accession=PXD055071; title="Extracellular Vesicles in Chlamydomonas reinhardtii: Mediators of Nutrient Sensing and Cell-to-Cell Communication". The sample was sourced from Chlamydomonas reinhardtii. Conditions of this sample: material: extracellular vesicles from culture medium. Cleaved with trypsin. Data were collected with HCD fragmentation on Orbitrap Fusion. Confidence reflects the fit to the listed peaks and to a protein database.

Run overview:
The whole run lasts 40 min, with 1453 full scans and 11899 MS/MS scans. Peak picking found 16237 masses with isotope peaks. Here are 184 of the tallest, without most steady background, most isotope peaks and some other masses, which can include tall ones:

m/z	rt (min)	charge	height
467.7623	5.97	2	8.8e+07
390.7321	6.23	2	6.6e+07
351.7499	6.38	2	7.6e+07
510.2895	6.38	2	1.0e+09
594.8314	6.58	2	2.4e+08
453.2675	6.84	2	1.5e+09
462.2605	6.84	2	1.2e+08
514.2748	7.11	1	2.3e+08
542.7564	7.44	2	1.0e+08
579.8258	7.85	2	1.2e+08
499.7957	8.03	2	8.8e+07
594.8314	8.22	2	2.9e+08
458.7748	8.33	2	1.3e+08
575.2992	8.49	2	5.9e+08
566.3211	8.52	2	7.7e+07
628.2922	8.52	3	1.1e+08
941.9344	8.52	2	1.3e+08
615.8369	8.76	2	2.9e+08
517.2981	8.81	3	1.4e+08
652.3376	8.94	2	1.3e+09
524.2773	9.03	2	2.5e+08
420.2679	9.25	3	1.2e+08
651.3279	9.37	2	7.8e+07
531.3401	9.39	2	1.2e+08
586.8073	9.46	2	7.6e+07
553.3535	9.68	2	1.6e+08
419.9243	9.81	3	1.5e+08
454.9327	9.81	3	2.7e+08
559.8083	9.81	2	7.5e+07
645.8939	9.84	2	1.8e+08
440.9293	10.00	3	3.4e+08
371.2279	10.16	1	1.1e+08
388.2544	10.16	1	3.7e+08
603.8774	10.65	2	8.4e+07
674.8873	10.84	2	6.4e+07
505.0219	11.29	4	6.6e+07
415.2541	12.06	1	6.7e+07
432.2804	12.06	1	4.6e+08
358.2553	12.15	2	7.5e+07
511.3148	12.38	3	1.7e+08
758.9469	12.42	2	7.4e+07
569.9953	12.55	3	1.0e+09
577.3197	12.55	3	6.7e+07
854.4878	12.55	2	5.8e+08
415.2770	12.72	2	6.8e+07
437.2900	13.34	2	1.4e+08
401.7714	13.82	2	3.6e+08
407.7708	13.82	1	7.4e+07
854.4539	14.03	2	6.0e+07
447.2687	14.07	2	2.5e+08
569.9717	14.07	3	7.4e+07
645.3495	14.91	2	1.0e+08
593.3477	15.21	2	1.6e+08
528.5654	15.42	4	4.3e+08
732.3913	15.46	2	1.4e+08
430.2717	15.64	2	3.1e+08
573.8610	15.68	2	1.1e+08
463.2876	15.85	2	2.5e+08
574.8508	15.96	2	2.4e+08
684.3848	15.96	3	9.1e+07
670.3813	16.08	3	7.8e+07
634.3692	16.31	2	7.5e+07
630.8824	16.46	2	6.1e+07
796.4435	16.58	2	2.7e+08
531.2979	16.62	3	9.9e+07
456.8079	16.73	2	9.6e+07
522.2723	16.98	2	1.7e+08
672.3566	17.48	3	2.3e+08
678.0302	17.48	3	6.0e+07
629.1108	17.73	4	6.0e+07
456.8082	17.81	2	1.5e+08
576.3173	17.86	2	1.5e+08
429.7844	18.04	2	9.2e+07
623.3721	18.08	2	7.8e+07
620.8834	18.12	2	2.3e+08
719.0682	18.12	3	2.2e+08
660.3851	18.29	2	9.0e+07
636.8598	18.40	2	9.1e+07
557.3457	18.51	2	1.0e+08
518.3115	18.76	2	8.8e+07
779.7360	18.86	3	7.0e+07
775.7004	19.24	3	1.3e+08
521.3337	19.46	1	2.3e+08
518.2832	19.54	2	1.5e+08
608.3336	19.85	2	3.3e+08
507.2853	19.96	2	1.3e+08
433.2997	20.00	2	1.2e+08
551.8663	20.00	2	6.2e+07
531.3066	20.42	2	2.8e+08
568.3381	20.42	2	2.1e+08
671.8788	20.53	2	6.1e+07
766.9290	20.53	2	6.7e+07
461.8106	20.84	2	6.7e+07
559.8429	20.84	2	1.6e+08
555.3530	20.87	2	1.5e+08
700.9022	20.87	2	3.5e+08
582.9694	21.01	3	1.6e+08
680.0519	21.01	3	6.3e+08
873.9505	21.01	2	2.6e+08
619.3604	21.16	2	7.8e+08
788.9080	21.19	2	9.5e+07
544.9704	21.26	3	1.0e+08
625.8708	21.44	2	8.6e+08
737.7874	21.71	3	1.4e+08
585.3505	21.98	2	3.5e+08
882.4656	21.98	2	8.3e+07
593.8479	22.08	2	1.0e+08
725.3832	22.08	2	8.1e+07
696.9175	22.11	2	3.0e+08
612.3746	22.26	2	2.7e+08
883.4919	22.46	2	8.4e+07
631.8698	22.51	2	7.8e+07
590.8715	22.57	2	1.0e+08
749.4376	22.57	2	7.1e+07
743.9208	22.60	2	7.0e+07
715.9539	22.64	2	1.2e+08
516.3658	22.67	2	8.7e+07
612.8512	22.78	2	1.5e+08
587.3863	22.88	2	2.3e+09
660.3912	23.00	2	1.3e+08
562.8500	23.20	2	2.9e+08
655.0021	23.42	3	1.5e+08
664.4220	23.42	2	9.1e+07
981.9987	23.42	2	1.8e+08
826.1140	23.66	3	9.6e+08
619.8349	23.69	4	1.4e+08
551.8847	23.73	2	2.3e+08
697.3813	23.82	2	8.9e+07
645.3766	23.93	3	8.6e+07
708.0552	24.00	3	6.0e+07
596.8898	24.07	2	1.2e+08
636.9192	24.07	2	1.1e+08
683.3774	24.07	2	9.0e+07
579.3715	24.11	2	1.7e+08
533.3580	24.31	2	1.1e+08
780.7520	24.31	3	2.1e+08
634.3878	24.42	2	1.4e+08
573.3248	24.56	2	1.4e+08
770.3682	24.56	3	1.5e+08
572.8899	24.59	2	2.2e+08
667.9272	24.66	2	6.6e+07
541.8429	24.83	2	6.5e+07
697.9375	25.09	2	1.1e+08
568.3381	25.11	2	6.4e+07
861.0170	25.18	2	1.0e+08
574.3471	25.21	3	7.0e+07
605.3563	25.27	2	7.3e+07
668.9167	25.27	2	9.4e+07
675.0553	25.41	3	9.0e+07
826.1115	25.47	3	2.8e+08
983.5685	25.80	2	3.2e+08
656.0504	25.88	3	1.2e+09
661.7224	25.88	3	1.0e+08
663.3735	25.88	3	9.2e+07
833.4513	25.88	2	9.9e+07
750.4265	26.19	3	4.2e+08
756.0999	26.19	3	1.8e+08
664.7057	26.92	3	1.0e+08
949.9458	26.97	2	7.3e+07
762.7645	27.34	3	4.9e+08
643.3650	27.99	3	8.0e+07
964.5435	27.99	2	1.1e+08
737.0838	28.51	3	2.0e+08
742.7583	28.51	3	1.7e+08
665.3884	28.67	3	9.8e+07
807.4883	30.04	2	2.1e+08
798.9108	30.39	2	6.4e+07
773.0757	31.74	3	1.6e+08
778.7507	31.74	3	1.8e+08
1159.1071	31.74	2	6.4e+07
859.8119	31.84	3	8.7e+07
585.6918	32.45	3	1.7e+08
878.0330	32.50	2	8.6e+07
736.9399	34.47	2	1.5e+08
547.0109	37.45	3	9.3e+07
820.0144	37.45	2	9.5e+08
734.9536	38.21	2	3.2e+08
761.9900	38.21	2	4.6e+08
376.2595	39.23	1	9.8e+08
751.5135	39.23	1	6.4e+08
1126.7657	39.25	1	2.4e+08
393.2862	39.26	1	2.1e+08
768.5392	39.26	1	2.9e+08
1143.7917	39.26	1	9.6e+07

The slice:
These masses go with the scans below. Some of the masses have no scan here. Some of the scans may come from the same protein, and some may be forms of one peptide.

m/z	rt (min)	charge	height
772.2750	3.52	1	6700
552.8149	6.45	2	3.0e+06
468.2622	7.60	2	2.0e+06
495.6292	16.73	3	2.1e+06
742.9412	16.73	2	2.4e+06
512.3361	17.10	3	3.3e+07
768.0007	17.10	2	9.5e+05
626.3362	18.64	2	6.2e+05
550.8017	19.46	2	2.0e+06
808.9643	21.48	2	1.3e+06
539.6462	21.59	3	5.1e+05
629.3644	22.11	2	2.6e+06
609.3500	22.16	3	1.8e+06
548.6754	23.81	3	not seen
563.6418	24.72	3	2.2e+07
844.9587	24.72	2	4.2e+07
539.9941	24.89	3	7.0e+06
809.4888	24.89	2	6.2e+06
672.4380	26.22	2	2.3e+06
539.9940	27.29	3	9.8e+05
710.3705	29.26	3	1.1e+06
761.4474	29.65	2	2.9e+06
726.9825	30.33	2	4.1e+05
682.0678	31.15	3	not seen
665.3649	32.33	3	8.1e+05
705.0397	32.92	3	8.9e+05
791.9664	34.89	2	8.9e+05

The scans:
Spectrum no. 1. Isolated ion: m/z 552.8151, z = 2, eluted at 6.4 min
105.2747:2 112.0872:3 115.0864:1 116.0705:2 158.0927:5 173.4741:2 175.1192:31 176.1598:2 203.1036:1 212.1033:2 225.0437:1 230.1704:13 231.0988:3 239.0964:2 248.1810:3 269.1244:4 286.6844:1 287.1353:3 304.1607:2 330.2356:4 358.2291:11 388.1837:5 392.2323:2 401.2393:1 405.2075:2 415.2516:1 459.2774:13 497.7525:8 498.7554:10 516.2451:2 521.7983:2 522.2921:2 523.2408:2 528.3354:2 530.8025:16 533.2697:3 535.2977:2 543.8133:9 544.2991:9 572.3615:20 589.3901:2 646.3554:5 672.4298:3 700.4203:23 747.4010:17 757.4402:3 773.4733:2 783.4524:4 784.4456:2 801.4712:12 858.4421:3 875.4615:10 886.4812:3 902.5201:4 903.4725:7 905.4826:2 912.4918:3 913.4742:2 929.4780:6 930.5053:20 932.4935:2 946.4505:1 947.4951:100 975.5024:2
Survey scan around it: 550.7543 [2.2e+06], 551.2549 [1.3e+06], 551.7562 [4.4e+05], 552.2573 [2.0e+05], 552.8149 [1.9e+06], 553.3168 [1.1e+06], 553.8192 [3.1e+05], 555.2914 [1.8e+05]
Best candidate: (tmt)-QTLQTER (very strong, 99%)
From: Small ribosomal subunit protein uS2c (rps2, A0A218N8X3)
Marked peaks: 112.0872 -> imm R-NH3, 158.0927 -> y1-NH3, 175.1192 -> y1, 203.1036 -> int(TE-CO), 230.1704 -> whole tag, 231.0988 -> int(TE), 287.1353 -> y2-NH3, 304.1607 -> y2, 330.2356 -> a1, 358.2291 -> b1, 388.1837 -> y3-NH3, 405.2075 -> y3, 459.2774 -> b2, 516.2451 -> y4-NH3, 533.2697 -> y4, 543.8133 -> precursor-H2O 2+, 544.2991 -> precursor-NH3 2+, 572.3615 -> b3, 646.3554 -> y5, 672.4298 -> a4, 700.4203 -> b4, 747.4010 -> y6, 773.4733 -> a5, 783.4524 -> b5-H2O, 784.4456 -> b5-NH3, 801.4712 -> b5, 902.5201 -> a6, 912.4918 -> b6-H2O, 930.5053 -> b6

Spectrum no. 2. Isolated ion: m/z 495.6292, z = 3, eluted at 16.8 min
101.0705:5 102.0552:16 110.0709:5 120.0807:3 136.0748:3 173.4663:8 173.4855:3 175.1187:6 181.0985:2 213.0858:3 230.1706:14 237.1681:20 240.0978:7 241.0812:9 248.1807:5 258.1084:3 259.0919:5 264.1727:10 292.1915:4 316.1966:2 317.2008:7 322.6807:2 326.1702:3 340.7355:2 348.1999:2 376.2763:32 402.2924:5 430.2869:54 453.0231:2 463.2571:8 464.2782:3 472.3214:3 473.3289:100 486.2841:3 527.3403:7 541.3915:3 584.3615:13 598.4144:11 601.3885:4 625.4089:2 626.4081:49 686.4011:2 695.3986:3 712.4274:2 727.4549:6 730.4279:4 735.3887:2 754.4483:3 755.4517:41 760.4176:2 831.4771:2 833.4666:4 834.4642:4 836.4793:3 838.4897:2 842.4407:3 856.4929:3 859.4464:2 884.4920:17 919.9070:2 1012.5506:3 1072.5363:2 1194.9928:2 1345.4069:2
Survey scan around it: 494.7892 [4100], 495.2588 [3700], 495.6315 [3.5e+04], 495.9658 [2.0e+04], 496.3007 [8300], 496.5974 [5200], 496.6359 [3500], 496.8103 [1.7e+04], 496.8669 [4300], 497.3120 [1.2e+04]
Best candidate: (tmt)-SLPVEEQPK(tmt) (very strong, 99%)
From: MPN domain-containing protein (CHLRE_01g016050v5, A0A2K3E5Q8)
Marked peaks: 101.0705 -> imm Q, 102.0552 -> imm E, 230.1706 -> whole tag, 237.1681 -> y2 2+, 240.0978 -> int(EQ-H2O), 241.0812 -> int(EE-H2O), 258.1084 -> int(EQ), 259.0919 -> int(EE), 317.2008 -> b1, 326.1702 -> int(PVE), 376.2763 -> y1, 402.2924 -> a2, 430.2869 -> b2, 473.3289 -> y2, 527.3403 -> b3, 584.3615 -> y3-NH3, 598.4144 -> a4, 601.3885 -> y3, 626.4081 -> b4, 727.4549 -> a5, 730.4279 -> y4, 755.4517 -> b5, 842.4407 -> y5-NH3, 856.4929 -> a6, 884.4920 -> b6, 1012.5506 -> b7

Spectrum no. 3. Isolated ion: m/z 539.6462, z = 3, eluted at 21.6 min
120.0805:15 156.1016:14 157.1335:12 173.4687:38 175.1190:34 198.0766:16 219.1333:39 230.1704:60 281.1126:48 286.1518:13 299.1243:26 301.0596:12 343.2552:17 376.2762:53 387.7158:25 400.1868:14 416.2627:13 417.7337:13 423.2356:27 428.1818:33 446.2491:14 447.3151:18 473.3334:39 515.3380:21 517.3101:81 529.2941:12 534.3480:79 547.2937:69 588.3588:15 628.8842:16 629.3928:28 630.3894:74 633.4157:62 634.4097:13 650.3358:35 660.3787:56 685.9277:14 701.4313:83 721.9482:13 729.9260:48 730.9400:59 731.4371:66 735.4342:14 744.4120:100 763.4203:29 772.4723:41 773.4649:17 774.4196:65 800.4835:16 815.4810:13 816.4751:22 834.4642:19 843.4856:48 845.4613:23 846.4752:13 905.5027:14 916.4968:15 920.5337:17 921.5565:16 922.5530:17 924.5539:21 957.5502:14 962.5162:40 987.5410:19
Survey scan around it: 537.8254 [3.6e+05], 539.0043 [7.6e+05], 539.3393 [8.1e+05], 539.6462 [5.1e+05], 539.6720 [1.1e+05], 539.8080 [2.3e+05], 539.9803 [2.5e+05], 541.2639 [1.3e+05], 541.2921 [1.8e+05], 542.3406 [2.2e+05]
Best candidate: (tmt)-TDTLNAAAITIQR (very strong, 99%)
From: Myosin heavy chain (CHLRE_16g658650v5, A0A2K3CTD1)
Marked peaks: 175.1190 -> y1, 230.1704 -> whole tag, 286.1518 -> y2-NH3, 416.2627 -> y3, 446.2491 -> b2, 517.3101 -> y4, 547.2937 -> b3, 630.3894 -> y5, 660.3787 -> b4, 701.4313 -> y6, 772.4723 -> y7, 774.4196 -> b5, 845.4613 -> b6, 916.4968 -> b7, 957.5502 -> y9, 987.5410 -> b8

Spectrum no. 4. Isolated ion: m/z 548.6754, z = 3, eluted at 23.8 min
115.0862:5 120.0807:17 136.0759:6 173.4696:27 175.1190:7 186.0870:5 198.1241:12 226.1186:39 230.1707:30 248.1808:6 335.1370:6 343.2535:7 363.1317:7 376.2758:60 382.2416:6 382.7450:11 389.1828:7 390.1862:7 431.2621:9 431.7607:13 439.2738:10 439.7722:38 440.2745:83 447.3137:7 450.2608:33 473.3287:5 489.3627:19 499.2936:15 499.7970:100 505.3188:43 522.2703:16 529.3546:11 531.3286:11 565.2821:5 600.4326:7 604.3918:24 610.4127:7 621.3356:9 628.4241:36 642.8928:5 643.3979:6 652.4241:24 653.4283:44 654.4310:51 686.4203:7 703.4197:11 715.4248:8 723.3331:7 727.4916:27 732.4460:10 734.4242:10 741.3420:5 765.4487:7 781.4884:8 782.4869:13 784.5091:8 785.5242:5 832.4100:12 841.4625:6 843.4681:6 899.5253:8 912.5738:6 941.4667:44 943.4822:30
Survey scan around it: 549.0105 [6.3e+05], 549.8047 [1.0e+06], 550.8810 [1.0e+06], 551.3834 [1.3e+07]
Best candidate: (tmt)-IVSVVGQQVEK(tmt) (very strong, 99%)
From: Myosin heavy chain (CHLRE_16g658650v5, A0A2K3CTD1)
Marked peaks: 230.1707 -> whole tag, 343.2535 -> b1, 376.2758 -> y1, 450.2608 -> y6-H2O 2+, 499.7970 -> y7-H2O 2+, 505.3188 -> y2, 529.3546 -> b3, 600.4326 -> a4, 604.3918 -> y3, 610.4127 -> b4-H2O, 628.4241 -> b4, 715.4248 -> y4-NH3, 727.4916 -> b5, 732.4460 -> y4, 784.5091 -> b6, 912.5738 -> b7

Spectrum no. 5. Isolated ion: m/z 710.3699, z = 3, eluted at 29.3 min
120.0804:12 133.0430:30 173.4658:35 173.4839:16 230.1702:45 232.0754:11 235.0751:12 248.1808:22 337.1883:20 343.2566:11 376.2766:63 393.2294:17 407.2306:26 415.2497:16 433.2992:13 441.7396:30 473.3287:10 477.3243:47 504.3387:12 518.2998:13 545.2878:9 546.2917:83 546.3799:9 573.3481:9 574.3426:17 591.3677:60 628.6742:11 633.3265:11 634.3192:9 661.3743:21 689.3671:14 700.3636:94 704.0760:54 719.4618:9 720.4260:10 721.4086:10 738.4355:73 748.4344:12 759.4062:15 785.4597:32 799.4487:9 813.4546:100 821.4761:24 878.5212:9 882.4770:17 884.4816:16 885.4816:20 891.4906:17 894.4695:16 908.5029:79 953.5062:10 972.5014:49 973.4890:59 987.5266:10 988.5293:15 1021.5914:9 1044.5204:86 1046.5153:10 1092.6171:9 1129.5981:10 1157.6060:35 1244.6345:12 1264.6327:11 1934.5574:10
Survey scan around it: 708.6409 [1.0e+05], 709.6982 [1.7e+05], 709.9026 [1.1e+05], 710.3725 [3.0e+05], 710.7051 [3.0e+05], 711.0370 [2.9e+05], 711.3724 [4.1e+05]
Best candidate: (tmt)-GQMPGIC(cam)AISM(ox)FNTK(tmt) (very strong, 99%)
From: Pherophorin domain-containing protein (CHLRE_12g549000v5, A8IYF5)
Marked peaks: 120.0804 -> imm F, 133.0430 -> imm C(cam), 230.1702 -> whole tag, 232.0754 -> int(C(cam)A), 235.0751 -> int(SM(ox)), 376.2766 -> y1, 415.2497 -> b2, 477.3243 -> y2, 518.2998 -> a3, 546.2917 -> b3, 574.3426 -> y3-NH3, 591.3677 -> y3, 700.3636 -> b5, 720.4260 -> y4-H2O, 721.4086 -> y4-NH3, 738.4355 -> y4, 785.4597 -> a6, 813.4546 -> b6, 821.4761 -> y5-CH4SO, 885.4816 -> y5, 908.5029 -> y6-CH4SO, 972.5014 -> y6, 973.4890 -> b7, 1021.5914 -> y7-CH4SO, 1044.5204 -> b8, 1157.6060 -> b9, 1244.6345 -> b10

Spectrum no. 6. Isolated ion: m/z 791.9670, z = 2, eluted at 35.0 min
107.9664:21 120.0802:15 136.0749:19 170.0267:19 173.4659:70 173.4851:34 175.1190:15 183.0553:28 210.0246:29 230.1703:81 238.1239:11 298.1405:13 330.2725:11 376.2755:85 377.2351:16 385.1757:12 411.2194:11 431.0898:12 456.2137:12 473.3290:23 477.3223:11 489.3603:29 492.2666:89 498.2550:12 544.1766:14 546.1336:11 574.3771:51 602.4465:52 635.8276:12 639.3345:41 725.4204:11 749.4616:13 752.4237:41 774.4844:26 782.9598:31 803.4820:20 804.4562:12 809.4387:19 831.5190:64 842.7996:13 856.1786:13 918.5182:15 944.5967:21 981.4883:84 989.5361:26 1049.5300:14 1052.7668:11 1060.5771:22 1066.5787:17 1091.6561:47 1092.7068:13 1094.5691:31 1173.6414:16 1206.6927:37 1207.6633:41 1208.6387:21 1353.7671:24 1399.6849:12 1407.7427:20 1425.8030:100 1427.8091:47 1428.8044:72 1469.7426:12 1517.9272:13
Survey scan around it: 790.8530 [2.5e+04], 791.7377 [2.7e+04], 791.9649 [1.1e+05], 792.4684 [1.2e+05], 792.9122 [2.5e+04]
Best candidate: (tmt)-FDFLGGDIIK(tmt) (very strong, 99%)
From: Aminomethyltransferase (CHLRE_03g193750v5, A0A2K3DYI9)
Marked peaks: 120.0802 -> imm F, 230.1703 -> whole tag, 376.2755 -> y1, 377.2351 -> b1, 489.3603 -> y2, 492.2666 -> b2, 602.4465 -> y3, 639.3345 -> b3, 752.4237 -> b4, 774.4844 -> y5, 782.9598 -> precursor-H2O 2+, 809.4387 -> b5, 831.5190 -> y6, 944.5967 -> y7, 981.4883 -> b7, 1066.5787 -> a8, 1091.6561 -> y8, 1094.5691 -> b8, 1206.6927 -> y9, 1207.6633 -> b9

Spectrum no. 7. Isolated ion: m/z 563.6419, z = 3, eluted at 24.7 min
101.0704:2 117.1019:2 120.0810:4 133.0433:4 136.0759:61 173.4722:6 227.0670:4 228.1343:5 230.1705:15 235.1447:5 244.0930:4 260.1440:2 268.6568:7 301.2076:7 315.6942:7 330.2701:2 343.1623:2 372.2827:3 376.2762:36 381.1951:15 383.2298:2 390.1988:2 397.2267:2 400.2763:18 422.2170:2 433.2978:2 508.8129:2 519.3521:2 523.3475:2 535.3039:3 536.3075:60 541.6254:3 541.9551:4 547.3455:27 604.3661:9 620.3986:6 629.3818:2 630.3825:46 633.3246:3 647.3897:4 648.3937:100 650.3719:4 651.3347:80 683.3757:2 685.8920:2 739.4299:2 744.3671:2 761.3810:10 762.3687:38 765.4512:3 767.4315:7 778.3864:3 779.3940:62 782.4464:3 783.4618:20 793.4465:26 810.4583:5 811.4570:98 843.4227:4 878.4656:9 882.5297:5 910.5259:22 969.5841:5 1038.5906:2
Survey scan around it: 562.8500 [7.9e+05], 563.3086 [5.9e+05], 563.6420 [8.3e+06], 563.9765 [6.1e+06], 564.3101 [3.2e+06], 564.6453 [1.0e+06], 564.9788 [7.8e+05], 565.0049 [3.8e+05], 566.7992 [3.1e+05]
Best candidate: (tmt)-AVFTYVQDC(cam)K(tmt) (very strong, 99%)
From: Pherophorin domain-containing protein (CHLRE_12g549000v5, A8IYF5)
Marked peaks: 101.0704 -> imm Q, 120.0810 -> imm F, 133.0433 -> imm C(cam), 136.0759 -> imm Y, 228.1343 -> int(VQ), 230.1705 -> whole tag, 244.0930 -> int(QD), 260.1440 -> y2-NH3 2+, 268.6568 -> y2 2+, 301.2076 -> b1, 343.1623 -> int(VQD), 372.2827 -> a2, 376.2762 -> y1, 381.1951 -> y4-H2O 2+, 390.1988 -> y4 2+, 400.2763 -> b2, 519.3521 -> a3, 536.3075 -> y2, 547.3455 -> b3, 620.3986 -> a4, 630.3825 -> b4-H2O, 633.3246 -> y3-H2O, 648.3937 -> b4, 651.3347 -> y3, 761.3810 -> y4-H2O, 762.3687 -> y4-NH3, 779.3940 -> y4, 783.4618 -> a5, 793.4465 -> b5-H2O, 811.4570 -> b5, 878.4656 -> y5, 882.5297 -> a6, 910.5259 -> b6, 1038.5906 -> b7

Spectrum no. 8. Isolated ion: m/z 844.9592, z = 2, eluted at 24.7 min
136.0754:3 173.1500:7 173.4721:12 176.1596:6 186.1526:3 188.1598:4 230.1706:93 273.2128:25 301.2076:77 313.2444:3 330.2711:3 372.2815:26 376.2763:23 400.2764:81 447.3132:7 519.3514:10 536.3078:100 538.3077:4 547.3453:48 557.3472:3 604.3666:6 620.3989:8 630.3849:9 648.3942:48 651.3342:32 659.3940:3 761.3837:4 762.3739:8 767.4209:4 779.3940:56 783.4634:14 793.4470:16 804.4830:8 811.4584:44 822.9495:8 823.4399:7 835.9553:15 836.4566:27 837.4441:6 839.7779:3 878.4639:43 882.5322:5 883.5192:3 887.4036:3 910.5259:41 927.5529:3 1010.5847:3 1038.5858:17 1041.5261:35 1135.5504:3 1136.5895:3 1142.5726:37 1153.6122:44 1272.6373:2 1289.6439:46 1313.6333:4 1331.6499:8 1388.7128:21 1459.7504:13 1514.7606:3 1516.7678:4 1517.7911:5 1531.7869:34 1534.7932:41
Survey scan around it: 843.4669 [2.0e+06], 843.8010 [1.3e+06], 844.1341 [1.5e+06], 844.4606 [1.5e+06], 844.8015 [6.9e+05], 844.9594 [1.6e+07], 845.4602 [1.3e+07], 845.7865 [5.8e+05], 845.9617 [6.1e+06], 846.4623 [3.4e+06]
Same neutral mass as scan 7, in a different charge state and at about the same time. The peaks in common include that scan's b5, b6, b7, y1, y2, y3, y4 and y5.
Best candidate: (tmt)-AVFTYVQDC(cam)K(tmt) (very strong, 99%)
From: Pherophorin domain-containing protein (CHLRE_12g549000v5, A8IYF5)
Marked peaks: 136.0754 -> imm Y, 230.1706 -> whole tag, 273.2128 -> a1, 301.2076 -> b1, 372.2815 -> a2, 376.2763 -> y1, 400.2764 -> b2, 519.3514 -> a3, 536.3078 -> y2, 547.3453 -> b3, 620.3989 -> a4, 630.3849 -> b4-H2O, 648.3942 -> b4, 651.3342 -> y3, 761.3837 -> y4-H2O, 762.3739 -> y4-NH3, 779.3940 -> y4, 783.4634 -> a5, 793.4470 -> b5-H2O, 811.4584 -> b5, 835.9553 -> precursor-H2O 2+, 836.4566 -> precursor-H2O 2+ isotope, 878.4639 -> y5, 882.5322 -> a6, 910.5259 -> b6, 1010.5847 -> a7, 1038.5858 -> b7, 1041.5261 -> y6, 1136.5895 -> b8-NH3, 1142.5726 -> y7, 1153.6122 -> b8, 1289.6439 -> y8, 1313.6333 -> b9, 1388.7128 -> y9

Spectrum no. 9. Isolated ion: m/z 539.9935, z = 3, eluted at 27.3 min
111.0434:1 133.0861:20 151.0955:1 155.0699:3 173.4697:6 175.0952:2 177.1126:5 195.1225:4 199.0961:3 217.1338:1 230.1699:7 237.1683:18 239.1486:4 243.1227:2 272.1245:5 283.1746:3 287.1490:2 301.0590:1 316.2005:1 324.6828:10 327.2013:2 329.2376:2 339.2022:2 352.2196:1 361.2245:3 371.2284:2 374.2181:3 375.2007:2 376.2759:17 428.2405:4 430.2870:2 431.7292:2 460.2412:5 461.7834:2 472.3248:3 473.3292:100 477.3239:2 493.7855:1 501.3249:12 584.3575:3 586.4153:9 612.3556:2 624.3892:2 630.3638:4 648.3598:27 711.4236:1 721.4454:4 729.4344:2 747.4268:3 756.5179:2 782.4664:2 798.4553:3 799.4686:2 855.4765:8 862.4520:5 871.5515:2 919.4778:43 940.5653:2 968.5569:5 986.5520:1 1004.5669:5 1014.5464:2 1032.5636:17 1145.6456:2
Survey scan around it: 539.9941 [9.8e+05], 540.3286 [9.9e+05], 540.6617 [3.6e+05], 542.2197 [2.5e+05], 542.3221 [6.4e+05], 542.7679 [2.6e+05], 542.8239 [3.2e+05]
Best candidate: (tmt)-VTAM(ox)VN(deam)GLLPK(tmt) (very strong, 99%)
From: Pherophorin domain-containing protein (CHLRE_12g549000v5, A8IYF5)
Marked peaks: 230.1699 -> whole tag, 237.1683 -> y2 2+, 272.1245 -> int(VN(deam)G), 329.2376 -> b1, 376.2759 -> y1, 430.2870 -> b2, 473.3292 -> y2, 501.3249 -> b3, 584.3575 -> b4-CH4SO, 586.4153 -> y3, 648.3598 -> b4, 747.4268 -> b5, 756.5179 -> y5, 798.4553 -> b6-CH4SO, 855.4765 -> b7-CH4SO, 862.4520 -> b6, 871.5515 -> y6, 919.4778 -> b7, 968.5569 -> b8-CH4SO, 1004.5669 -> a8, 1014.5464 -> b8-H2O, 1032.5636 -> b8, 1145.6456 -> b9

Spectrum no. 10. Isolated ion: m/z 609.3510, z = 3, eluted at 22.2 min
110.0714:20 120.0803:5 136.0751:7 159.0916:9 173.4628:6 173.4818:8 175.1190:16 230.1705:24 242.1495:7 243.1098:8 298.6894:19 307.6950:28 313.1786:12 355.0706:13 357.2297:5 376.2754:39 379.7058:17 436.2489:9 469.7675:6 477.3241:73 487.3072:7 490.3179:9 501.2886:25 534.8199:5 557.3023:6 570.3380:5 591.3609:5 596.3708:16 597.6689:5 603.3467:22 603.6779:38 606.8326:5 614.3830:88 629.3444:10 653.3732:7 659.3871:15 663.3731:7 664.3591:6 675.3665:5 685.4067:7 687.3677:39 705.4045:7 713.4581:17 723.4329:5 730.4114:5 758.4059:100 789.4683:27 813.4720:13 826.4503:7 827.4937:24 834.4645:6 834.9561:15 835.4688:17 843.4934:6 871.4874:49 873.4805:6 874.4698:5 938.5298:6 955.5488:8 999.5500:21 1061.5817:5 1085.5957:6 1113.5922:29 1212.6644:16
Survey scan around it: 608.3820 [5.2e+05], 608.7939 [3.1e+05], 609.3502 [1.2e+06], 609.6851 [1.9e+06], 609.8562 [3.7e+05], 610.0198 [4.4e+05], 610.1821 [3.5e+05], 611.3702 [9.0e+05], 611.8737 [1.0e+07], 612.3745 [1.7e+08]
Best candidate: (tmt)-DGVWALQNVHTK(tmt) (very strong, 99%)
From: MPN domain-containing protein (CHLRE_01g016050v5, A0A2K3E5Q8)
Marked peaks: 110.0714 -> imm H, 159.0916 -> imm W, 230.1705 -> whole tag, 242.1495 -> int(LQ), 243.1098 -> int(QN), 298.6894 -> y3-H2O 2+, 307.6950 -> y3 2+, 357.2297 -> y4 2+, 376.2754 -> y1, 469.7675 -> y6-NH3 2+, 477.3241 -> y2, 501.2886 -> b3, 534.8199 -> y7 2+, 570.3380 -> y8 2+, 596.3708 -> y3-H2O, 603.3467 -> precursor-H2O 3+, 603.6779 -> precursor-NH3 3+, 614.3830 -> y3, 663.3731 -> y9 2+, 675.3665 -> b10 2+, 687.3677 -> b4, 713.4581 -> y4, 730.4114 -> a5, 758.4059 -> b5, 827.4937 -> y5, 843.4934 -> a6, 871.4874 -> b6, 938.5298 -> y6-NH3, 955.5488 -> y6, 999.5500 -> b7, 1085.5957 -> a8, 1113.5922 -> b8, 1212.6644 -> b9

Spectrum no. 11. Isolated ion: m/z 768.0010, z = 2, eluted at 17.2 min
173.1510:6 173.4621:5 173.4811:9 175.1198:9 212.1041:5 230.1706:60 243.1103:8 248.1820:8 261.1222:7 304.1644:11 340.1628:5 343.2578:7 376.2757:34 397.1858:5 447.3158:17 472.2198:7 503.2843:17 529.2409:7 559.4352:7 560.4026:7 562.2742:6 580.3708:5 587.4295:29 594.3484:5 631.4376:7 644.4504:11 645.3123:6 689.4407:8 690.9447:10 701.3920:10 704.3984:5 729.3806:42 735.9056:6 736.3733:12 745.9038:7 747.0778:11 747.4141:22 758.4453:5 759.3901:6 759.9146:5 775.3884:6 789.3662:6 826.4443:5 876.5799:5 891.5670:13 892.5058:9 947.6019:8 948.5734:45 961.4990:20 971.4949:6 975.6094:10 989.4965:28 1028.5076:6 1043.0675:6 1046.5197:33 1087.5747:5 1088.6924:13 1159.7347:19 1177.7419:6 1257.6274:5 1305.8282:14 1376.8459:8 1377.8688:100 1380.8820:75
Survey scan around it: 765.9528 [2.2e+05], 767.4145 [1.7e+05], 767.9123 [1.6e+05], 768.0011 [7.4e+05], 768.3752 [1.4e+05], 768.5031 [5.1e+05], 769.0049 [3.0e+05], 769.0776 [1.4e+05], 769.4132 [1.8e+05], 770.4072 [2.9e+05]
Best candidate: (tmt)-K(tmt)GPYALAK(tmt) (very strong, 99%)
From: Pherophorin domain-containing protein (CHLRE_12g549000v5, A8IYF5)
Marked peaks: 230.1706 -> whole tag, 376.2757 -> y1, 447.3158 -> y2, 559.4352 -> a1, 560.4026 -> y3, 580.3708 -> b7 2+, 587.4295 -> b1, 631.4376 -> y4, 644.4504 -> b2, 891.5670 -> y6, 948.5734 -> y7, 975.6094 -> b5, 1088.6924 -> b6, 1159.7347 -> b7

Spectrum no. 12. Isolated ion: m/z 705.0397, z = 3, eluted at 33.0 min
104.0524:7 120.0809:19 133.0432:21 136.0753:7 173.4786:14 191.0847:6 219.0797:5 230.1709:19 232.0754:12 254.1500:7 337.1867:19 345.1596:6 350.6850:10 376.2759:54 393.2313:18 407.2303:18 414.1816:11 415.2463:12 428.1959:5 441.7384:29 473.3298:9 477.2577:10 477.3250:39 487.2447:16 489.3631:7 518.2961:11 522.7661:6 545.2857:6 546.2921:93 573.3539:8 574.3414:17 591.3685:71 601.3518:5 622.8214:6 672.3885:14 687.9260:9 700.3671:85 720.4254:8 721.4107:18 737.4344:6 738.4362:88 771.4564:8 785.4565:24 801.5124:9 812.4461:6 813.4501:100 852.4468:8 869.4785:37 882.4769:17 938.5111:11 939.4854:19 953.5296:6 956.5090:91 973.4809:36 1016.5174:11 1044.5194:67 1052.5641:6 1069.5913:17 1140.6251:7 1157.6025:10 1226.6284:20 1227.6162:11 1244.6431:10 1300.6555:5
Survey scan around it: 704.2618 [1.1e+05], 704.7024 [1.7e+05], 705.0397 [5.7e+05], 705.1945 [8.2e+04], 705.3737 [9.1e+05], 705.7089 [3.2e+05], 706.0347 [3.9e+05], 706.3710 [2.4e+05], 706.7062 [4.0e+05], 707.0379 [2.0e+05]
Relative to scan 5, this peptide measures about 15.99 Da lighter. Recurring here: scan 5's b7, b8, b9, b10, y1, y2, y3 and y4. Shifted by that mass: scan 5's y5 to 869.4785, y6 to 956.5090.
Best candidate: (tmt)-GQMPGIC(cam)AISMFNTK(tmt) (very strong, 99%)
From: Pherophorin domain-containing protein (CHLRE_12g549000v5, A8IYF5)
Marked peaks: 104.0524 -> imm M, 120.0809 -> imm F, 133.0432 -> imm C(cam), 191.0847 -> int(SM-CO), 219.0797 -> int(SM), 230.1709 -> whole tag, 232.0754 -> int(C(cam)A), 345.1596 -> int(IC(cam)A), 376.2759 -> y1, 414.1816 -> int(QMPG), 415.2463 -> b2, 428.1959 -> int(PGIC(cam)), 477.3250 -> y2, 518.2961 -> a3, 546.2921 -> b3, 573.3539 -> y3-H2O, 574.3414 -> y3-NH3, 591.3685 -> y3, 700.3671 -> b5, 720.4254 -> y4-H2O, 721.4107 -> y4-NH3, 738.4362 -> y4, 785.4565 -> a6, 813.4501 -> b6, 852.4468 -> y5-NH3, 869.4785 -> y5, 939.4854 -> y6-NH3, 956.5090 -> y6, 973.4809 -> b7, 1016.5174 -> a8, 1044.5194 -> b8, 1052.5641 -> y7-NH3, 1069.5913 -> y7, 1140.6251 -> y8, 1157.6025 -> b9, 1226.6284 -> b10-H2O, 1227.6162 -> b10-NH3, 1244.6431 -> b10, 1300.6555 -> y9

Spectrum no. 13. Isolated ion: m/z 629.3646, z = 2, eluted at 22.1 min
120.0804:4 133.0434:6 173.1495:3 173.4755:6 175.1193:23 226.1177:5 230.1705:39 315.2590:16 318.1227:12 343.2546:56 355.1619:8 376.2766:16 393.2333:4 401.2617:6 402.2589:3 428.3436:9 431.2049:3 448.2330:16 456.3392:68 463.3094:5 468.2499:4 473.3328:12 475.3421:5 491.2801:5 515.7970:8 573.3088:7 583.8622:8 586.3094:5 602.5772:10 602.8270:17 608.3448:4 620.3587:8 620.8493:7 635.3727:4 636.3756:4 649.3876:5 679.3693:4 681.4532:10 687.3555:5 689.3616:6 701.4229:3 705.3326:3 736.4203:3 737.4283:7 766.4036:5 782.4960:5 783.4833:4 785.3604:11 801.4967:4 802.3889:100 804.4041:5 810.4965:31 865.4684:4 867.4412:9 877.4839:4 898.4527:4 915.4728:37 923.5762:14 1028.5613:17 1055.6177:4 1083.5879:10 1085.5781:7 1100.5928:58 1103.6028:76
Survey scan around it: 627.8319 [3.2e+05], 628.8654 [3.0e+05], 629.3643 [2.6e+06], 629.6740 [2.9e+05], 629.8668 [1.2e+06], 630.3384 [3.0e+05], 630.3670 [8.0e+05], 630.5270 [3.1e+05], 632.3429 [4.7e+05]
Best candidate: (tmt)-LIPQELC(cam)R (very strong, 99%)
From: phosphoribosylglycinamide formyltransferase 1 (CHLRE_12g550700v5, A0A2K3D664)
Marked peaks: 133.0434 -> imm C(cam), 175.1193 -> y1, 226.1177 -> int(PQ), 230.1705 -> whole tag, 315.2590 -> a1, 318.1227 -> y2-NH3, 343.2546 -> b1, 355.1619 -> int(PQE), 428.3436 -> a2, 431.2049 -> y3-NH3, 448.2330 -> y3, 456.3392 -> b2, 620.3587 -> precursor-H2O 2+, 620.8493 -> precursor-NH3 2+, 681.4532 -> b4, 705.3326 -> y5, 782.4960 -> a5, 785.3604 -> y6-NH3, 802.3889 -> y6, 810.4965 -> b5, 898.4527 -> y7-NH3, 915.4728 -> y7, 923.5762 -> b6

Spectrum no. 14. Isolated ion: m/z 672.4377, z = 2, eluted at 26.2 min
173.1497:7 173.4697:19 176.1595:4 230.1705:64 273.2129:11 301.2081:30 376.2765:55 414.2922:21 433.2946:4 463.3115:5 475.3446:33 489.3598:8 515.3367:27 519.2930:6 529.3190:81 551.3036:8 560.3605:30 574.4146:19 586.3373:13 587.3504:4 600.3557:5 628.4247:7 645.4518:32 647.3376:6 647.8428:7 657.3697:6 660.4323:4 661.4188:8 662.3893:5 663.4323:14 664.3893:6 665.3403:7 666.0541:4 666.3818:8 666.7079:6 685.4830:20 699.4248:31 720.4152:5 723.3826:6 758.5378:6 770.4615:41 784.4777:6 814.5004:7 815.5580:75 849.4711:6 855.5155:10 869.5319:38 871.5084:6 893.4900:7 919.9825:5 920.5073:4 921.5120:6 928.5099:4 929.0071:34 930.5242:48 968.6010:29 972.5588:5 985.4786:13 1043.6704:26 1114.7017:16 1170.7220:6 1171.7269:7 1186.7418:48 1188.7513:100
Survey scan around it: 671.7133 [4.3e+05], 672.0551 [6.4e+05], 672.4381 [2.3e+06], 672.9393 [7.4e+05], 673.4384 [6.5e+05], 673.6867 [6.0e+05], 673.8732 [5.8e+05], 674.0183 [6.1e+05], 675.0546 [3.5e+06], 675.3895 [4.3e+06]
Best candidate: (tmt)-ALDGLAVVK(tmt) (very strong, 99%)
From: Uncharacterized protein (CHLRE_09g400923v5, A0A2K3DF11)
Marked peaks: 230.1705 -> whole tag, 273.2129 -> a1, 301.2081 -> b1, 376.2765 -> y1, 414.2922 -> b2, 475.3446 -> y2, 529.3190 -> b3, 574.4146 -> y3, 586.3373 -> b4, 628.4247 -> y4-NH3, 645.4518 -> y4, 663.4323 -> precursor-H2O 2+, 699.4248 -> b5, 758.5378 -> y5, 770.4615 -> b6, 815.5580 -> y6, 869.5319 -> b7, 968.6010 -> b8, 1043.6704 -> y8

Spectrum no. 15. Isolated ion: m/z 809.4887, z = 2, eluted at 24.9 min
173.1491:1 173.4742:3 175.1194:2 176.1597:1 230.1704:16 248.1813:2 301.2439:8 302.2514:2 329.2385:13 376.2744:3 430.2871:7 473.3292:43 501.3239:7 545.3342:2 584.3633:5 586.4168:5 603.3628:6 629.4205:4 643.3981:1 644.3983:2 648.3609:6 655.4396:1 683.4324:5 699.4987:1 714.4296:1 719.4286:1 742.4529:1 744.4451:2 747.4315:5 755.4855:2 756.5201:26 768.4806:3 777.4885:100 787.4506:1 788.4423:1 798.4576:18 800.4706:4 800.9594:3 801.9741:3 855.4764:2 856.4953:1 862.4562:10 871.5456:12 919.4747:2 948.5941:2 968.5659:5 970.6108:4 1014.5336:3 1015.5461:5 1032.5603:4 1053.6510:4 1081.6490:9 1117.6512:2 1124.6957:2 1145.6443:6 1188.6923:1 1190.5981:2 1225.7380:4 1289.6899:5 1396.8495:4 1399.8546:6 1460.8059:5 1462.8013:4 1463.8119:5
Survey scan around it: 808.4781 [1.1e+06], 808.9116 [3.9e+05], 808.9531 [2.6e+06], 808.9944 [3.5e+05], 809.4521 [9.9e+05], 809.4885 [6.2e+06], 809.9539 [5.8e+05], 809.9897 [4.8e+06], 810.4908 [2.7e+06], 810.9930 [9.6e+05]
The same neutral mass as scan 9, at another charge, but 2 min earlier. Recurring here: that scan's b7, b8, b9, y1, y2, y3, y5 and y6.
Best candidate: (tmt)-VTAM(ox)VN(deam)GLLPK(tmt) (very strong, 99%)
From: Pherophorin domain-containing protein (CHLRE_12g549000v5, A8IYF5)
Marked peaks: 230.1704 -> whole tag, 301.2439 -> a1, 329.2385 -> b1, 376.2744 -> y1, 430.2871 -> b2, 473.3292 -> y2, 501.3239 -> b3, 584.3633 -> b4-CH4SO, 586.4168 -> y3, 648.3609 -> b4, 683.4324 -> b5-CH4SO, 699.4987 -> y4, 719.4286 -> a5, 747.4315 -> b5, 756.5201 -> y5, 777.4885 -> precursor-CH4SO 2+, 798.4576 -> b6-CH4SO, 855.4764 -> b7-CH4SO, 862.4562 -> b6, 871.5456 -> y6, 919.4747 -> b7, 968.5659 -> b8-CH4SO, 970.6108 -> y7, 1032.5603 -> b8, 1053.6510 -> y8-CH4SO, 1081.6490 -> b9-CH4SO, 1117.6512 -> y8, 1124.6957 -> y9-CH4SO, 1145.6443 -> b9, 1188.6923 -> y9, 1225.7380 -> y10-CH4SO

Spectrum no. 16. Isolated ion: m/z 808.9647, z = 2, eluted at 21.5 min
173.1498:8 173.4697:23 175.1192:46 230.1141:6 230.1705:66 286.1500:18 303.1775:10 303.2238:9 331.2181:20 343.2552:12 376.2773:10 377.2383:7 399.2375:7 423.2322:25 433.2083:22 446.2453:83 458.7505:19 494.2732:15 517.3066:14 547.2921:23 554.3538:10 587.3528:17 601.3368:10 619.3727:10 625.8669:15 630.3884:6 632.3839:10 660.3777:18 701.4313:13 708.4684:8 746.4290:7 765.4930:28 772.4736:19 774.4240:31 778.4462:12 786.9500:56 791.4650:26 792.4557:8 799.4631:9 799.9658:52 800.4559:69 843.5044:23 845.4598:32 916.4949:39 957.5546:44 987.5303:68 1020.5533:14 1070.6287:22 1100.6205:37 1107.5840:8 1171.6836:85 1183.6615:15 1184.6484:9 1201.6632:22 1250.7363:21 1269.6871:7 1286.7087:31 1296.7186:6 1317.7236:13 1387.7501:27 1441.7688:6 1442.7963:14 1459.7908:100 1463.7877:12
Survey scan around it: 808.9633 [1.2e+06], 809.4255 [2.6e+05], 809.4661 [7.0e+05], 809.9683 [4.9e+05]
Same neutral mass as scan 3, in a different charge state and at about the same time. Recurring here: that scan's b7, b8, y1, y4, y5, y6, y7 and y9.
Best candidate: (tmt)-TDTLNAAAITIQR (very strong, 99%)
From: Myosin heavy chain (CHLRE_16g658650v5, A0A2K3CTD1)
Marked peaks: 175.1192 -> y1, 230.1705 -> whole tag, 286.1500 -> y2-NH3, 303.1775 -> y2, 303.2238 -> a1, 331.2181 -> b1, 399.2375 -> y3-NH3, 446.2453 -> b2, 517.3066 -> y4, 547.2921 -> b3, 630.3884 -> y5, 632.3839 -> a4, 660.3777 -> b4, 701.4313 -> y6, 746.4290 -> a5, 772.4736 -> y7, 774.4240 -> b5, 799.9658 -> precursor-H2O 2+, 800.4559 -> precursor-NH3 2+, 843.5044 -> y8, 845.4598 -> b6, 916.4949 -> b7, 957.5546 -> y9, 987.5303 -> b8, 1070.6287 -> y10, 1100.6205 -> b9, 1171.6836 -> y11, 1183.6615 -> b10-H2O, 1184.6484 -> b10-NH3, 1201.6632 -> b10, 1269.6871 -> y12-NH3, 1286.7087 -> y12, 1442.7963 -> b12

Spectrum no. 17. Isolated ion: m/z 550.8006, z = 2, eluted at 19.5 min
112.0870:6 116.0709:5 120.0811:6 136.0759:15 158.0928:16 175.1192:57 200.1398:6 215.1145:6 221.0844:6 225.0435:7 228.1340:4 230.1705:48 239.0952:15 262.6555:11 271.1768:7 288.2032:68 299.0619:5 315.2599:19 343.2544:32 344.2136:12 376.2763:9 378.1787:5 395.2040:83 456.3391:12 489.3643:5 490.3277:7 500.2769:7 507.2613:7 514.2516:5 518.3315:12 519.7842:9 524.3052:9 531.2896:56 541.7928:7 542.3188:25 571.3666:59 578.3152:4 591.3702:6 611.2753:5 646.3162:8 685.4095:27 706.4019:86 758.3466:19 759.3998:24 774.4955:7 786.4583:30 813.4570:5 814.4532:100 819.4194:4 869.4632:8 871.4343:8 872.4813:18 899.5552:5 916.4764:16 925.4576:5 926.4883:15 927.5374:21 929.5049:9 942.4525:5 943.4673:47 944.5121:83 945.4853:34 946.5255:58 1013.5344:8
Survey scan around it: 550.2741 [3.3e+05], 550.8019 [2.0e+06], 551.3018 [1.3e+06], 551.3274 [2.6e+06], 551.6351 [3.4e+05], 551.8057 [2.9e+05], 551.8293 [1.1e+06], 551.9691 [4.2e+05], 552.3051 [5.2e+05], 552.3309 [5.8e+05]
Best candidate: (tmt)-IFTDYGR (very strong, 99%)
From: DNA-directed RNA polymerase subunit beta (CHLRE_02g075150v5, A0A2K3E045)
Marked peaks: 112.0870 -> imm R-NH3, 120.0811 -> imm F, 136.0759 -> imm Y, 158.0928 -> y1-NH3, 175.1192 -> y1, 215.1145 -> y2-NH3, 230.1705 -> whole tag, 315.2599 -> a1, 343.2544 -> b1, 378.1787 -> y3-NH3, 395.2040 -> y3, 490.3277 -> b2, 541.7928 -> precursor-H2O 2+, 591.3702 -> b3, 611.2753 -> y5, 706.4019 -> b4, 758.3466 -> y6, 869.4632 -> b5, 926.4883 -> b6

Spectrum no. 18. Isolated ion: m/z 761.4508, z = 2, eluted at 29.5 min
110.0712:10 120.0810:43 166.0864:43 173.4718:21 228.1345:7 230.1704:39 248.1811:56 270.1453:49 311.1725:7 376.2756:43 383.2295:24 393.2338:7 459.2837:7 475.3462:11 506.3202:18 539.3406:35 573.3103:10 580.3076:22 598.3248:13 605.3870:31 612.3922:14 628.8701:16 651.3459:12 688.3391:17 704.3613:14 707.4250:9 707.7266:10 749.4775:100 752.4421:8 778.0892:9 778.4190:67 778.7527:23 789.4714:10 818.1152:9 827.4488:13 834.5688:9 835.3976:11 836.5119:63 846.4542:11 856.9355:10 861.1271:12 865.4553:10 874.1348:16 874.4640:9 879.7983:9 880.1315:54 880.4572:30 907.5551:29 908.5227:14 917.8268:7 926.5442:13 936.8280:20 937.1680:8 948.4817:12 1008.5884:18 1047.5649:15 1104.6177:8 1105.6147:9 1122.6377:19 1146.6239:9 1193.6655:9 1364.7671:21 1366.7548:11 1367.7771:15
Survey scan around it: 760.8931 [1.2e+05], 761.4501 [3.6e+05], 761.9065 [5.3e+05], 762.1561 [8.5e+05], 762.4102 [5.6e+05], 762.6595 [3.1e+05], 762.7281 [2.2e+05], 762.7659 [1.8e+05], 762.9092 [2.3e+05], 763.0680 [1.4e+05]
Best candidate: (tmt)-VEDDFLVVK(tmt) (strong, 90%)
From: Myosin heavy chain (CHLRE_16g658650v5, A0A2K3CTD1)
Marked peaks: 120.0810 -> imm F, 230.1704 -> whole tag, 376.2756 -> y1, 475.3462 -> y2, 573.3103 -> b3, 688.3391 -> b4, 752.4421 -> precursor-H2O 2+, 834.5688 -> y5, 835.3976 -> b5, 948.4817 -> b6, 1047.5649 -> b7, 1146.6239 -> b8, 1193.6655 -> y8

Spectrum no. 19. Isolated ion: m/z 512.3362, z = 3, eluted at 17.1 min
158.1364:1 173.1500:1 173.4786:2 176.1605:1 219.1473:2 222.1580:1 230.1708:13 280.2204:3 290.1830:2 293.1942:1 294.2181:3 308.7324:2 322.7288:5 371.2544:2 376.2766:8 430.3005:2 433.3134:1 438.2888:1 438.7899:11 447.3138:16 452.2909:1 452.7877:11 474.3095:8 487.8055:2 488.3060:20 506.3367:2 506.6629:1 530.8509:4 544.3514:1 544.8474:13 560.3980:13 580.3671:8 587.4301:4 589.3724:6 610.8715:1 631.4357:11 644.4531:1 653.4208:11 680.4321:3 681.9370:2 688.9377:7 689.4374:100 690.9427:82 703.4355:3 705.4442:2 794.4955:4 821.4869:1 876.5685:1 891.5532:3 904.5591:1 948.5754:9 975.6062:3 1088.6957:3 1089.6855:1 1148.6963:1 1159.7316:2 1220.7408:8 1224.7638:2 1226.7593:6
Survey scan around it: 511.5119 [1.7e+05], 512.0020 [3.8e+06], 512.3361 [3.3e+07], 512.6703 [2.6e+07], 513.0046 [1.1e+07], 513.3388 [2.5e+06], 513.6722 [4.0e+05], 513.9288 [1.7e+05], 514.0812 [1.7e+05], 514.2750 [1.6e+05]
Same neutral mass as scan 11, in a different charge state and at about the same time. The peaks in common include that scan's b7, b7 2+, y1, y2, y3, y4, y6 and y7.
Best candidate: (tmt)-K(tmt)GPYALAK(tmt) (very strong, 99%)
From: Pherophorin domain-containing protein (CHLRE_12g549000v5, A8IYF5)
Marked peaks: 230.1708 -> whole tag, 294.2181 -> b1 2+, 322.7288 -> b2 2+, 371.2544 -> b3 2+, 376.2766 -> y1, 447.3138 -> y2, 452.7877 -> b4 2+, 488.3060 -> b5 2+, 506.3367 -> precursor-H2O 3+, 506.6629 -> precursor-NH3 3+, 544.8474 -> b6 2+, 560.3980 -> y3, 580.3671 -> b7 2+, 587.4301 -> b1, 631.4357 -> y4, 644.4531 -> b2, 794.4955 -> y5, 876.5685 -> a4, 891.5532 -> y6, 904.5591 -> b4, 948.5754 -> y7, 975.6062 -> b5, 1088.6957 -> b6, 1159.7316 -> b7

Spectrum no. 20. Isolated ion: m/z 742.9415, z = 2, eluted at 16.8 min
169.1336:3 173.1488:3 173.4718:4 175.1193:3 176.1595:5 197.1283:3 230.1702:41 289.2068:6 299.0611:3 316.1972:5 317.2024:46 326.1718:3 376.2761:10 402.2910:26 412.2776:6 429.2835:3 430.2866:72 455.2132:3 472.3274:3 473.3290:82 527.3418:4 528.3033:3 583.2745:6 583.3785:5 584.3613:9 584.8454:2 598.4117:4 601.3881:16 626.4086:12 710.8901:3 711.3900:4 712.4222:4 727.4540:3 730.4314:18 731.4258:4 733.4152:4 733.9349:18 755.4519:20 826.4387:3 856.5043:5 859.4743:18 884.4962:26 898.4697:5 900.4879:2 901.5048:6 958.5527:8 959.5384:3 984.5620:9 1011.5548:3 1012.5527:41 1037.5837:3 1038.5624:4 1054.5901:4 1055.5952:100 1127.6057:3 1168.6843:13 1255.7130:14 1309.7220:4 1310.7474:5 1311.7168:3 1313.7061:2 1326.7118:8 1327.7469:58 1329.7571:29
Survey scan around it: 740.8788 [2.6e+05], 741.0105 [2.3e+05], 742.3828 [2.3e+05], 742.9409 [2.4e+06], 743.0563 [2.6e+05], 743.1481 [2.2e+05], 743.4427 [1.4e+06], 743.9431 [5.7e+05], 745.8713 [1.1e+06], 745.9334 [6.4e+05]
The same neutral mass as scan 2, at another charge and at about the same time. Shared peaks include that scan's b4, b5, b6, b7, y1, y2, y3 and y4.
Best candidate: (tmt)-SLPVEEQPK(tmt) (very strong, 99%)
From: MPN domain-containing protein (CHLRE_01g016050v5, A0A2K3E5Q8)
Marked peaks: 169.1336 -> int(PV-CO), 197.1283 -> int(PV), 230.1702 -> whole tag, 289.2068 -> a1, 317.2024 -> b1, 326.1718 -> int(PVE), 376.2761 -> y1, 402.2910 -> a2, 412.2776 -> b2-H2O, 430.2866 -> b2, 455.2132 -> int(PVEE), 473.3290 -> y2, 527.3418 -> b3, 528.3033 -> y7 2+, 583.2745 -> int(PVEEQ), 583.3785 -> y3-H2O, 584.3613 -> y3-NH3, 584.8454 -> y8 2+, 598.4117 -> a4, 601.3881 -> y3, 626.4086 -> b4, 712.4222 -> y4-H2O, 727.4540 -> a5, 730.4314 -> y4, 733.9349 -> precursor-H2O 2+, 755.4519 -> b5, 856.5043 -> a6, 859.4743 -> y5, 884.4962 -> b6, 958.5527 -> y6, 984.5620 -> a7, 1012.5527 -> b7, 1037.5837 -> y7-H2O, 1038.5624 -> y7-NH3, 1055.5952 -> y7, 1168.6843 -> y8

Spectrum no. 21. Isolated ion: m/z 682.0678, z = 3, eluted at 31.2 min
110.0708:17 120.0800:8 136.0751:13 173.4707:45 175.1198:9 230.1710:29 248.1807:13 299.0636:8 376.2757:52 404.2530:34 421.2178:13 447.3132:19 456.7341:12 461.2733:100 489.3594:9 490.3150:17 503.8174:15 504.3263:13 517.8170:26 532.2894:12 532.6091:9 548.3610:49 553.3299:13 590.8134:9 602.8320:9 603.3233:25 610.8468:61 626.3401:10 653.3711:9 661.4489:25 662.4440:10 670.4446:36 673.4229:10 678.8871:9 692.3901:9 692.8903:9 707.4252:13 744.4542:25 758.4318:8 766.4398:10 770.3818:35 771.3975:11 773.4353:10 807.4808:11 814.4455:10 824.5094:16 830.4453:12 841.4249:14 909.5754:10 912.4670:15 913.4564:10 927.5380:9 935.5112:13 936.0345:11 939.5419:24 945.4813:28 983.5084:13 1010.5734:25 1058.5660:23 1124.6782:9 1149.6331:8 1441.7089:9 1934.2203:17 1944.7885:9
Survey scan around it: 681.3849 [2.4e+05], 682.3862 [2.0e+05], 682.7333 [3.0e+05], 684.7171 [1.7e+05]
Best candidate: (tmt)-LIVDHNIADYITAK(tmt) (very strong, 99%)
From: MPN domain-containing protein (CHLRE_01g016050v5, A0A2K3E5Q8)
Marked peaks: 110.0708 -> imm H, 136.0751 -> imm Y, 230.1710 -> whole tag, 376.2757 -> y1, 404.2530 -> b5 2+, 447.3132 -> y2, 461.2733 -> b6 2+, 517.8170 -> b7 2+, 548.3610 -> y3, 553.3299 -> b8 2+, 610.8468 -> b9 2+, 661.4489 -> y4, 670.4446 -> b4, 678.8871 -> y10-H2O 2+, 692.3901 -> b10 2+, 692.8903 -> b10 2+ isotope, 807.4808 -> b5, 824.5094 -> y5, 939.5419 -> y6, 1010.5734 -> y7

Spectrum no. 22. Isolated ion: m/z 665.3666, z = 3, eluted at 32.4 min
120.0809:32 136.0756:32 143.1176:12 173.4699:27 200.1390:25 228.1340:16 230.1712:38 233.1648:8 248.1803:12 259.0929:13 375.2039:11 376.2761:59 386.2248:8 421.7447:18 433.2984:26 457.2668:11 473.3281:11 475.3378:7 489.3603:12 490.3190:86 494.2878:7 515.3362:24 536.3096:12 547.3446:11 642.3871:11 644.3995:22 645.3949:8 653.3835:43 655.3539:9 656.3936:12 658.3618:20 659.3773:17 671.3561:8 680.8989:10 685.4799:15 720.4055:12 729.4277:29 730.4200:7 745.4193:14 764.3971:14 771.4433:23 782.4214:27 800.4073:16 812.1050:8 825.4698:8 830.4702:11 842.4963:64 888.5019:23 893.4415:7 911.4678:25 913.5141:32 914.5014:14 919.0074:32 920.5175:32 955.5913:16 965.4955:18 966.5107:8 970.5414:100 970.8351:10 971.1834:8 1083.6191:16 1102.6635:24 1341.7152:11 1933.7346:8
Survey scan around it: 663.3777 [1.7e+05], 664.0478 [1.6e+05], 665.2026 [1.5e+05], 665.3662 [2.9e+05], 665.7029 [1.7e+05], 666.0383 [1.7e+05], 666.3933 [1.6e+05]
Best candidate: (tmt)-IGEELAAGIEEYGGK(tmt) (very strong, 99%)
From: prolycopene isomerase (CHLRE_16g651923v5, A0A2K3CSZ6)
Marked peaks: 136.0756 -> imm Y, 230.1712 -> whole tag, 259.0929 -> int(EE), 376.2761 -> y1, 433.2984 -> y2, 490.3190 -> y3, 653.3835 -> y4, 658.3618 -> b4, 771.4433 -> b5, 782.4214 -> y5, 911.4678 -> y6, 913.5141 -> b7, 970.5414 -> b8, 1083.6191 -> b9, 1341.7152 -> b11

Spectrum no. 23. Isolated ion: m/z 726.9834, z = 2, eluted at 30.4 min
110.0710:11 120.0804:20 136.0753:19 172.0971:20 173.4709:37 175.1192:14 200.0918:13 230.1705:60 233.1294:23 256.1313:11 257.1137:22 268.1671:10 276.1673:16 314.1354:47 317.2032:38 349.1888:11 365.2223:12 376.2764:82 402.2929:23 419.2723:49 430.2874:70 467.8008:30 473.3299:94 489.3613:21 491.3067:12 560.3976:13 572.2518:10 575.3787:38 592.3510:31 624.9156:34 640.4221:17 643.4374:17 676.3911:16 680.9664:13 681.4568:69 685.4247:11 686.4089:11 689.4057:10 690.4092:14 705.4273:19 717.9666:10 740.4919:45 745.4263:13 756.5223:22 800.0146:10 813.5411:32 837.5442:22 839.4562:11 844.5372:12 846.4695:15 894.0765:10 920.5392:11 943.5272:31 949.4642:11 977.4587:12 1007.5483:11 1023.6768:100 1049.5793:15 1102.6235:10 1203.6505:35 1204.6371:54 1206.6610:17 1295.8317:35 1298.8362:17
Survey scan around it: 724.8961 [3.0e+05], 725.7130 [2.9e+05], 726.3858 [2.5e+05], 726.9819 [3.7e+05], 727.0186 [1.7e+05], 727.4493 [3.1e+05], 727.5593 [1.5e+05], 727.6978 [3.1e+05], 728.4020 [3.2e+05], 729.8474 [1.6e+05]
Best candidate: (tmt)-SIPLGPVALK(tmt) (very strong, 99%)
From: Uncharacterized protein (CHLRE_02g093350v5, A0A2K3E1E9)
Marked peaks: 230.1705 -> whole tag, 268.1671 -> int(PLG), 317.2032 -> b1, 376.2764 -> y1, 402.2929 -> a2, 430.2874 -> b2, 489.3613 -> y2, 560.3976 -> y3, 640.4221 -> b4, 756.5223 -> y5, 813.5411 -> y6, 1023.6768 -> y8

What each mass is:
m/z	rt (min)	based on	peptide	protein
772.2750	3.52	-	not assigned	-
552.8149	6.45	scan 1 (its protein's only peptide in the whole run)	(tmt)-QTLQTER	rps2 (rests on one peptide)
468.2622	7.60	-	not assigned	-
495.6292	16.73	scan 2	(tmt)-SLPVEEQPK(tmt)	MPN domain-containing protein (A0A2K3E5Q8)
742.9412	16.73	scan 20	(tmt)-SLPVEEQPK(tmt)	MPN domain-containing protein (A0A2K3E5Q8)
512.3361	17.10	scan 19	(tmt)-K(tmt)GPYALAK(tmt)	Pherophorin domain-containing protein (A8IYF5)
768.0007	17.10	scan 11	(tmt)-K(tmt)GPYALAK(tmt)	Pherophorin domain-containing protein (A8IYF5)
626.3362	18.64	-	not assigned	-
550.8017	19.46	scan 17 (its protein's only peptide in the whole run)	(tmt)-IFTDYGR	DNA-directed RNA polymerase subunit beta (A0A2K3E045) (rests on one peptide)
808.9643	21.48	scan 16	(tmt)-TDTLNAAAITIQR	Myosin heavy chain (A0A2K3CTD1)
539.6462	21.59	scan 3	(tmt)-TDTLNAAAITIQR	Myosin heavy chain (A0A2K3CTD1)
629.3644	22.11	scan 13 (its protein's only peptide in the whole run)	(tmt)-LIPQELC(cam)R	phosphoribosylglycinamide formyltransferase 1 (A0A2K3D664) (rests on one peptide)
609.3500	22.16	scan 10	(tmt)-DGVWALQNVHTK(tmt)	MPN domain-containing protein (A0A2K3E5Q8)
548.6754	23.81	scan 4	(tmt)-IVSVVGQQVEK(tmt)	Myosin heavy chain (A0A2K3CTD1)
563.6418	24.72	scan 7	(tmt)-AVFTYVQDC(cam)K(tmt)	Pherophorin domain-containing protein (A8IYF5)
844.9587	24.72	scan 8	(tmt)-AVFTYVQDC(cam)K(tmt)	Pherophorin domain-containing protein (A8IYF5)
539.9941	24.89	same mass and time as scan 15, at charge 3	(tmt)-VTAM(ox)VN(deam)GLLPK(tmt)	Pherophorin domain-containing protein (A8IYF5)
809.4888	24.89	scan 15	(tmt)-VTAM(ox)VN(deam)GLLPK(tmt)	Pherophorin domain-containing protein (A8IYF5)
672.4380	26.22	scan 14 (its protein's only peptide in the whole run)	(tmt)-ALDGLAVVK(tmt)	Uncharacterized protein (A0A2K3DF11) (rests on one peptide)
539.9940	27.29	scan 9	(tmt)-VTAM(ox)VN(deam)GLLPK(tmt)	Pherophorin domain-containing protein (A8IYF5)
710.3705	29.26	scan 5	(tmt)-GQMPGIC(cam)AISM(ox)FNTK(tmt)	Pherophorin domain-containing protein (A8IYF5)
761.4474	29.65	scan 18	(tmt)-VEDDFLVVK(tmt)	Myosin heavy chain (A0A2K3CTD1)
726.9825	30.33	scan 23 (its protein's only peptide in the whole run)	(tmt)-SIPLGPVALK(tmt)	Uncharacterized protein (A0A2K3E1E9) (rests on one peptide)
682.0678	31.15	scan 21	(tmt)-LIVDHNIADYITAK(tmt)	MPN domain-containing protein (A0A2K3E5Q8)
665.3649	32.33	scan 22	(tmt)-IGEELAAGIEEYGGK(tmt)	prolycopene isomerase (A0A2K3CSZ6)
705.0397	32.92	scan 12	(tmt)-GQMPGIC(cam)AISMFNTK(tmt)	Pherophorin domain-containing protein (A8IYF5)
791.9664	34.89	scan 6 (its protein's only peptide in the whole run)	(tmt)-FDFLGGDIIK(tmt)	Aminomethyltransferase (A0A2K3DYI9) (rests on one peptide)

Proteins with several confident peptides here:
- Scans 2, 10, 20 and 21: 3 peptides of MPN domain-containing protein (CHLRE_01g016050v5, A0A2K3E5Q8). These scans cover residues 1063-1076, 1275-1286 and 1915-1923 of its 2398 residues.
- Scans 3, 4, 16 and 18: 3 peptides of Myosin heavy chain (CHLRE_16g658650v5, A0A2K3CTD1). These scans cover residues 33-41, 753-765 and 1272-1282 of its 1663 residues.
- Scans 5, 7, 8, 9, 11, 12, 15 and 19: 4 peptides of Pherophorin domain-containing protein (CHLRE_12g549000v5, A8IYF5). These scans cover residues 40-47, 92-102, 157-171 and 329-338 of its 493 residues.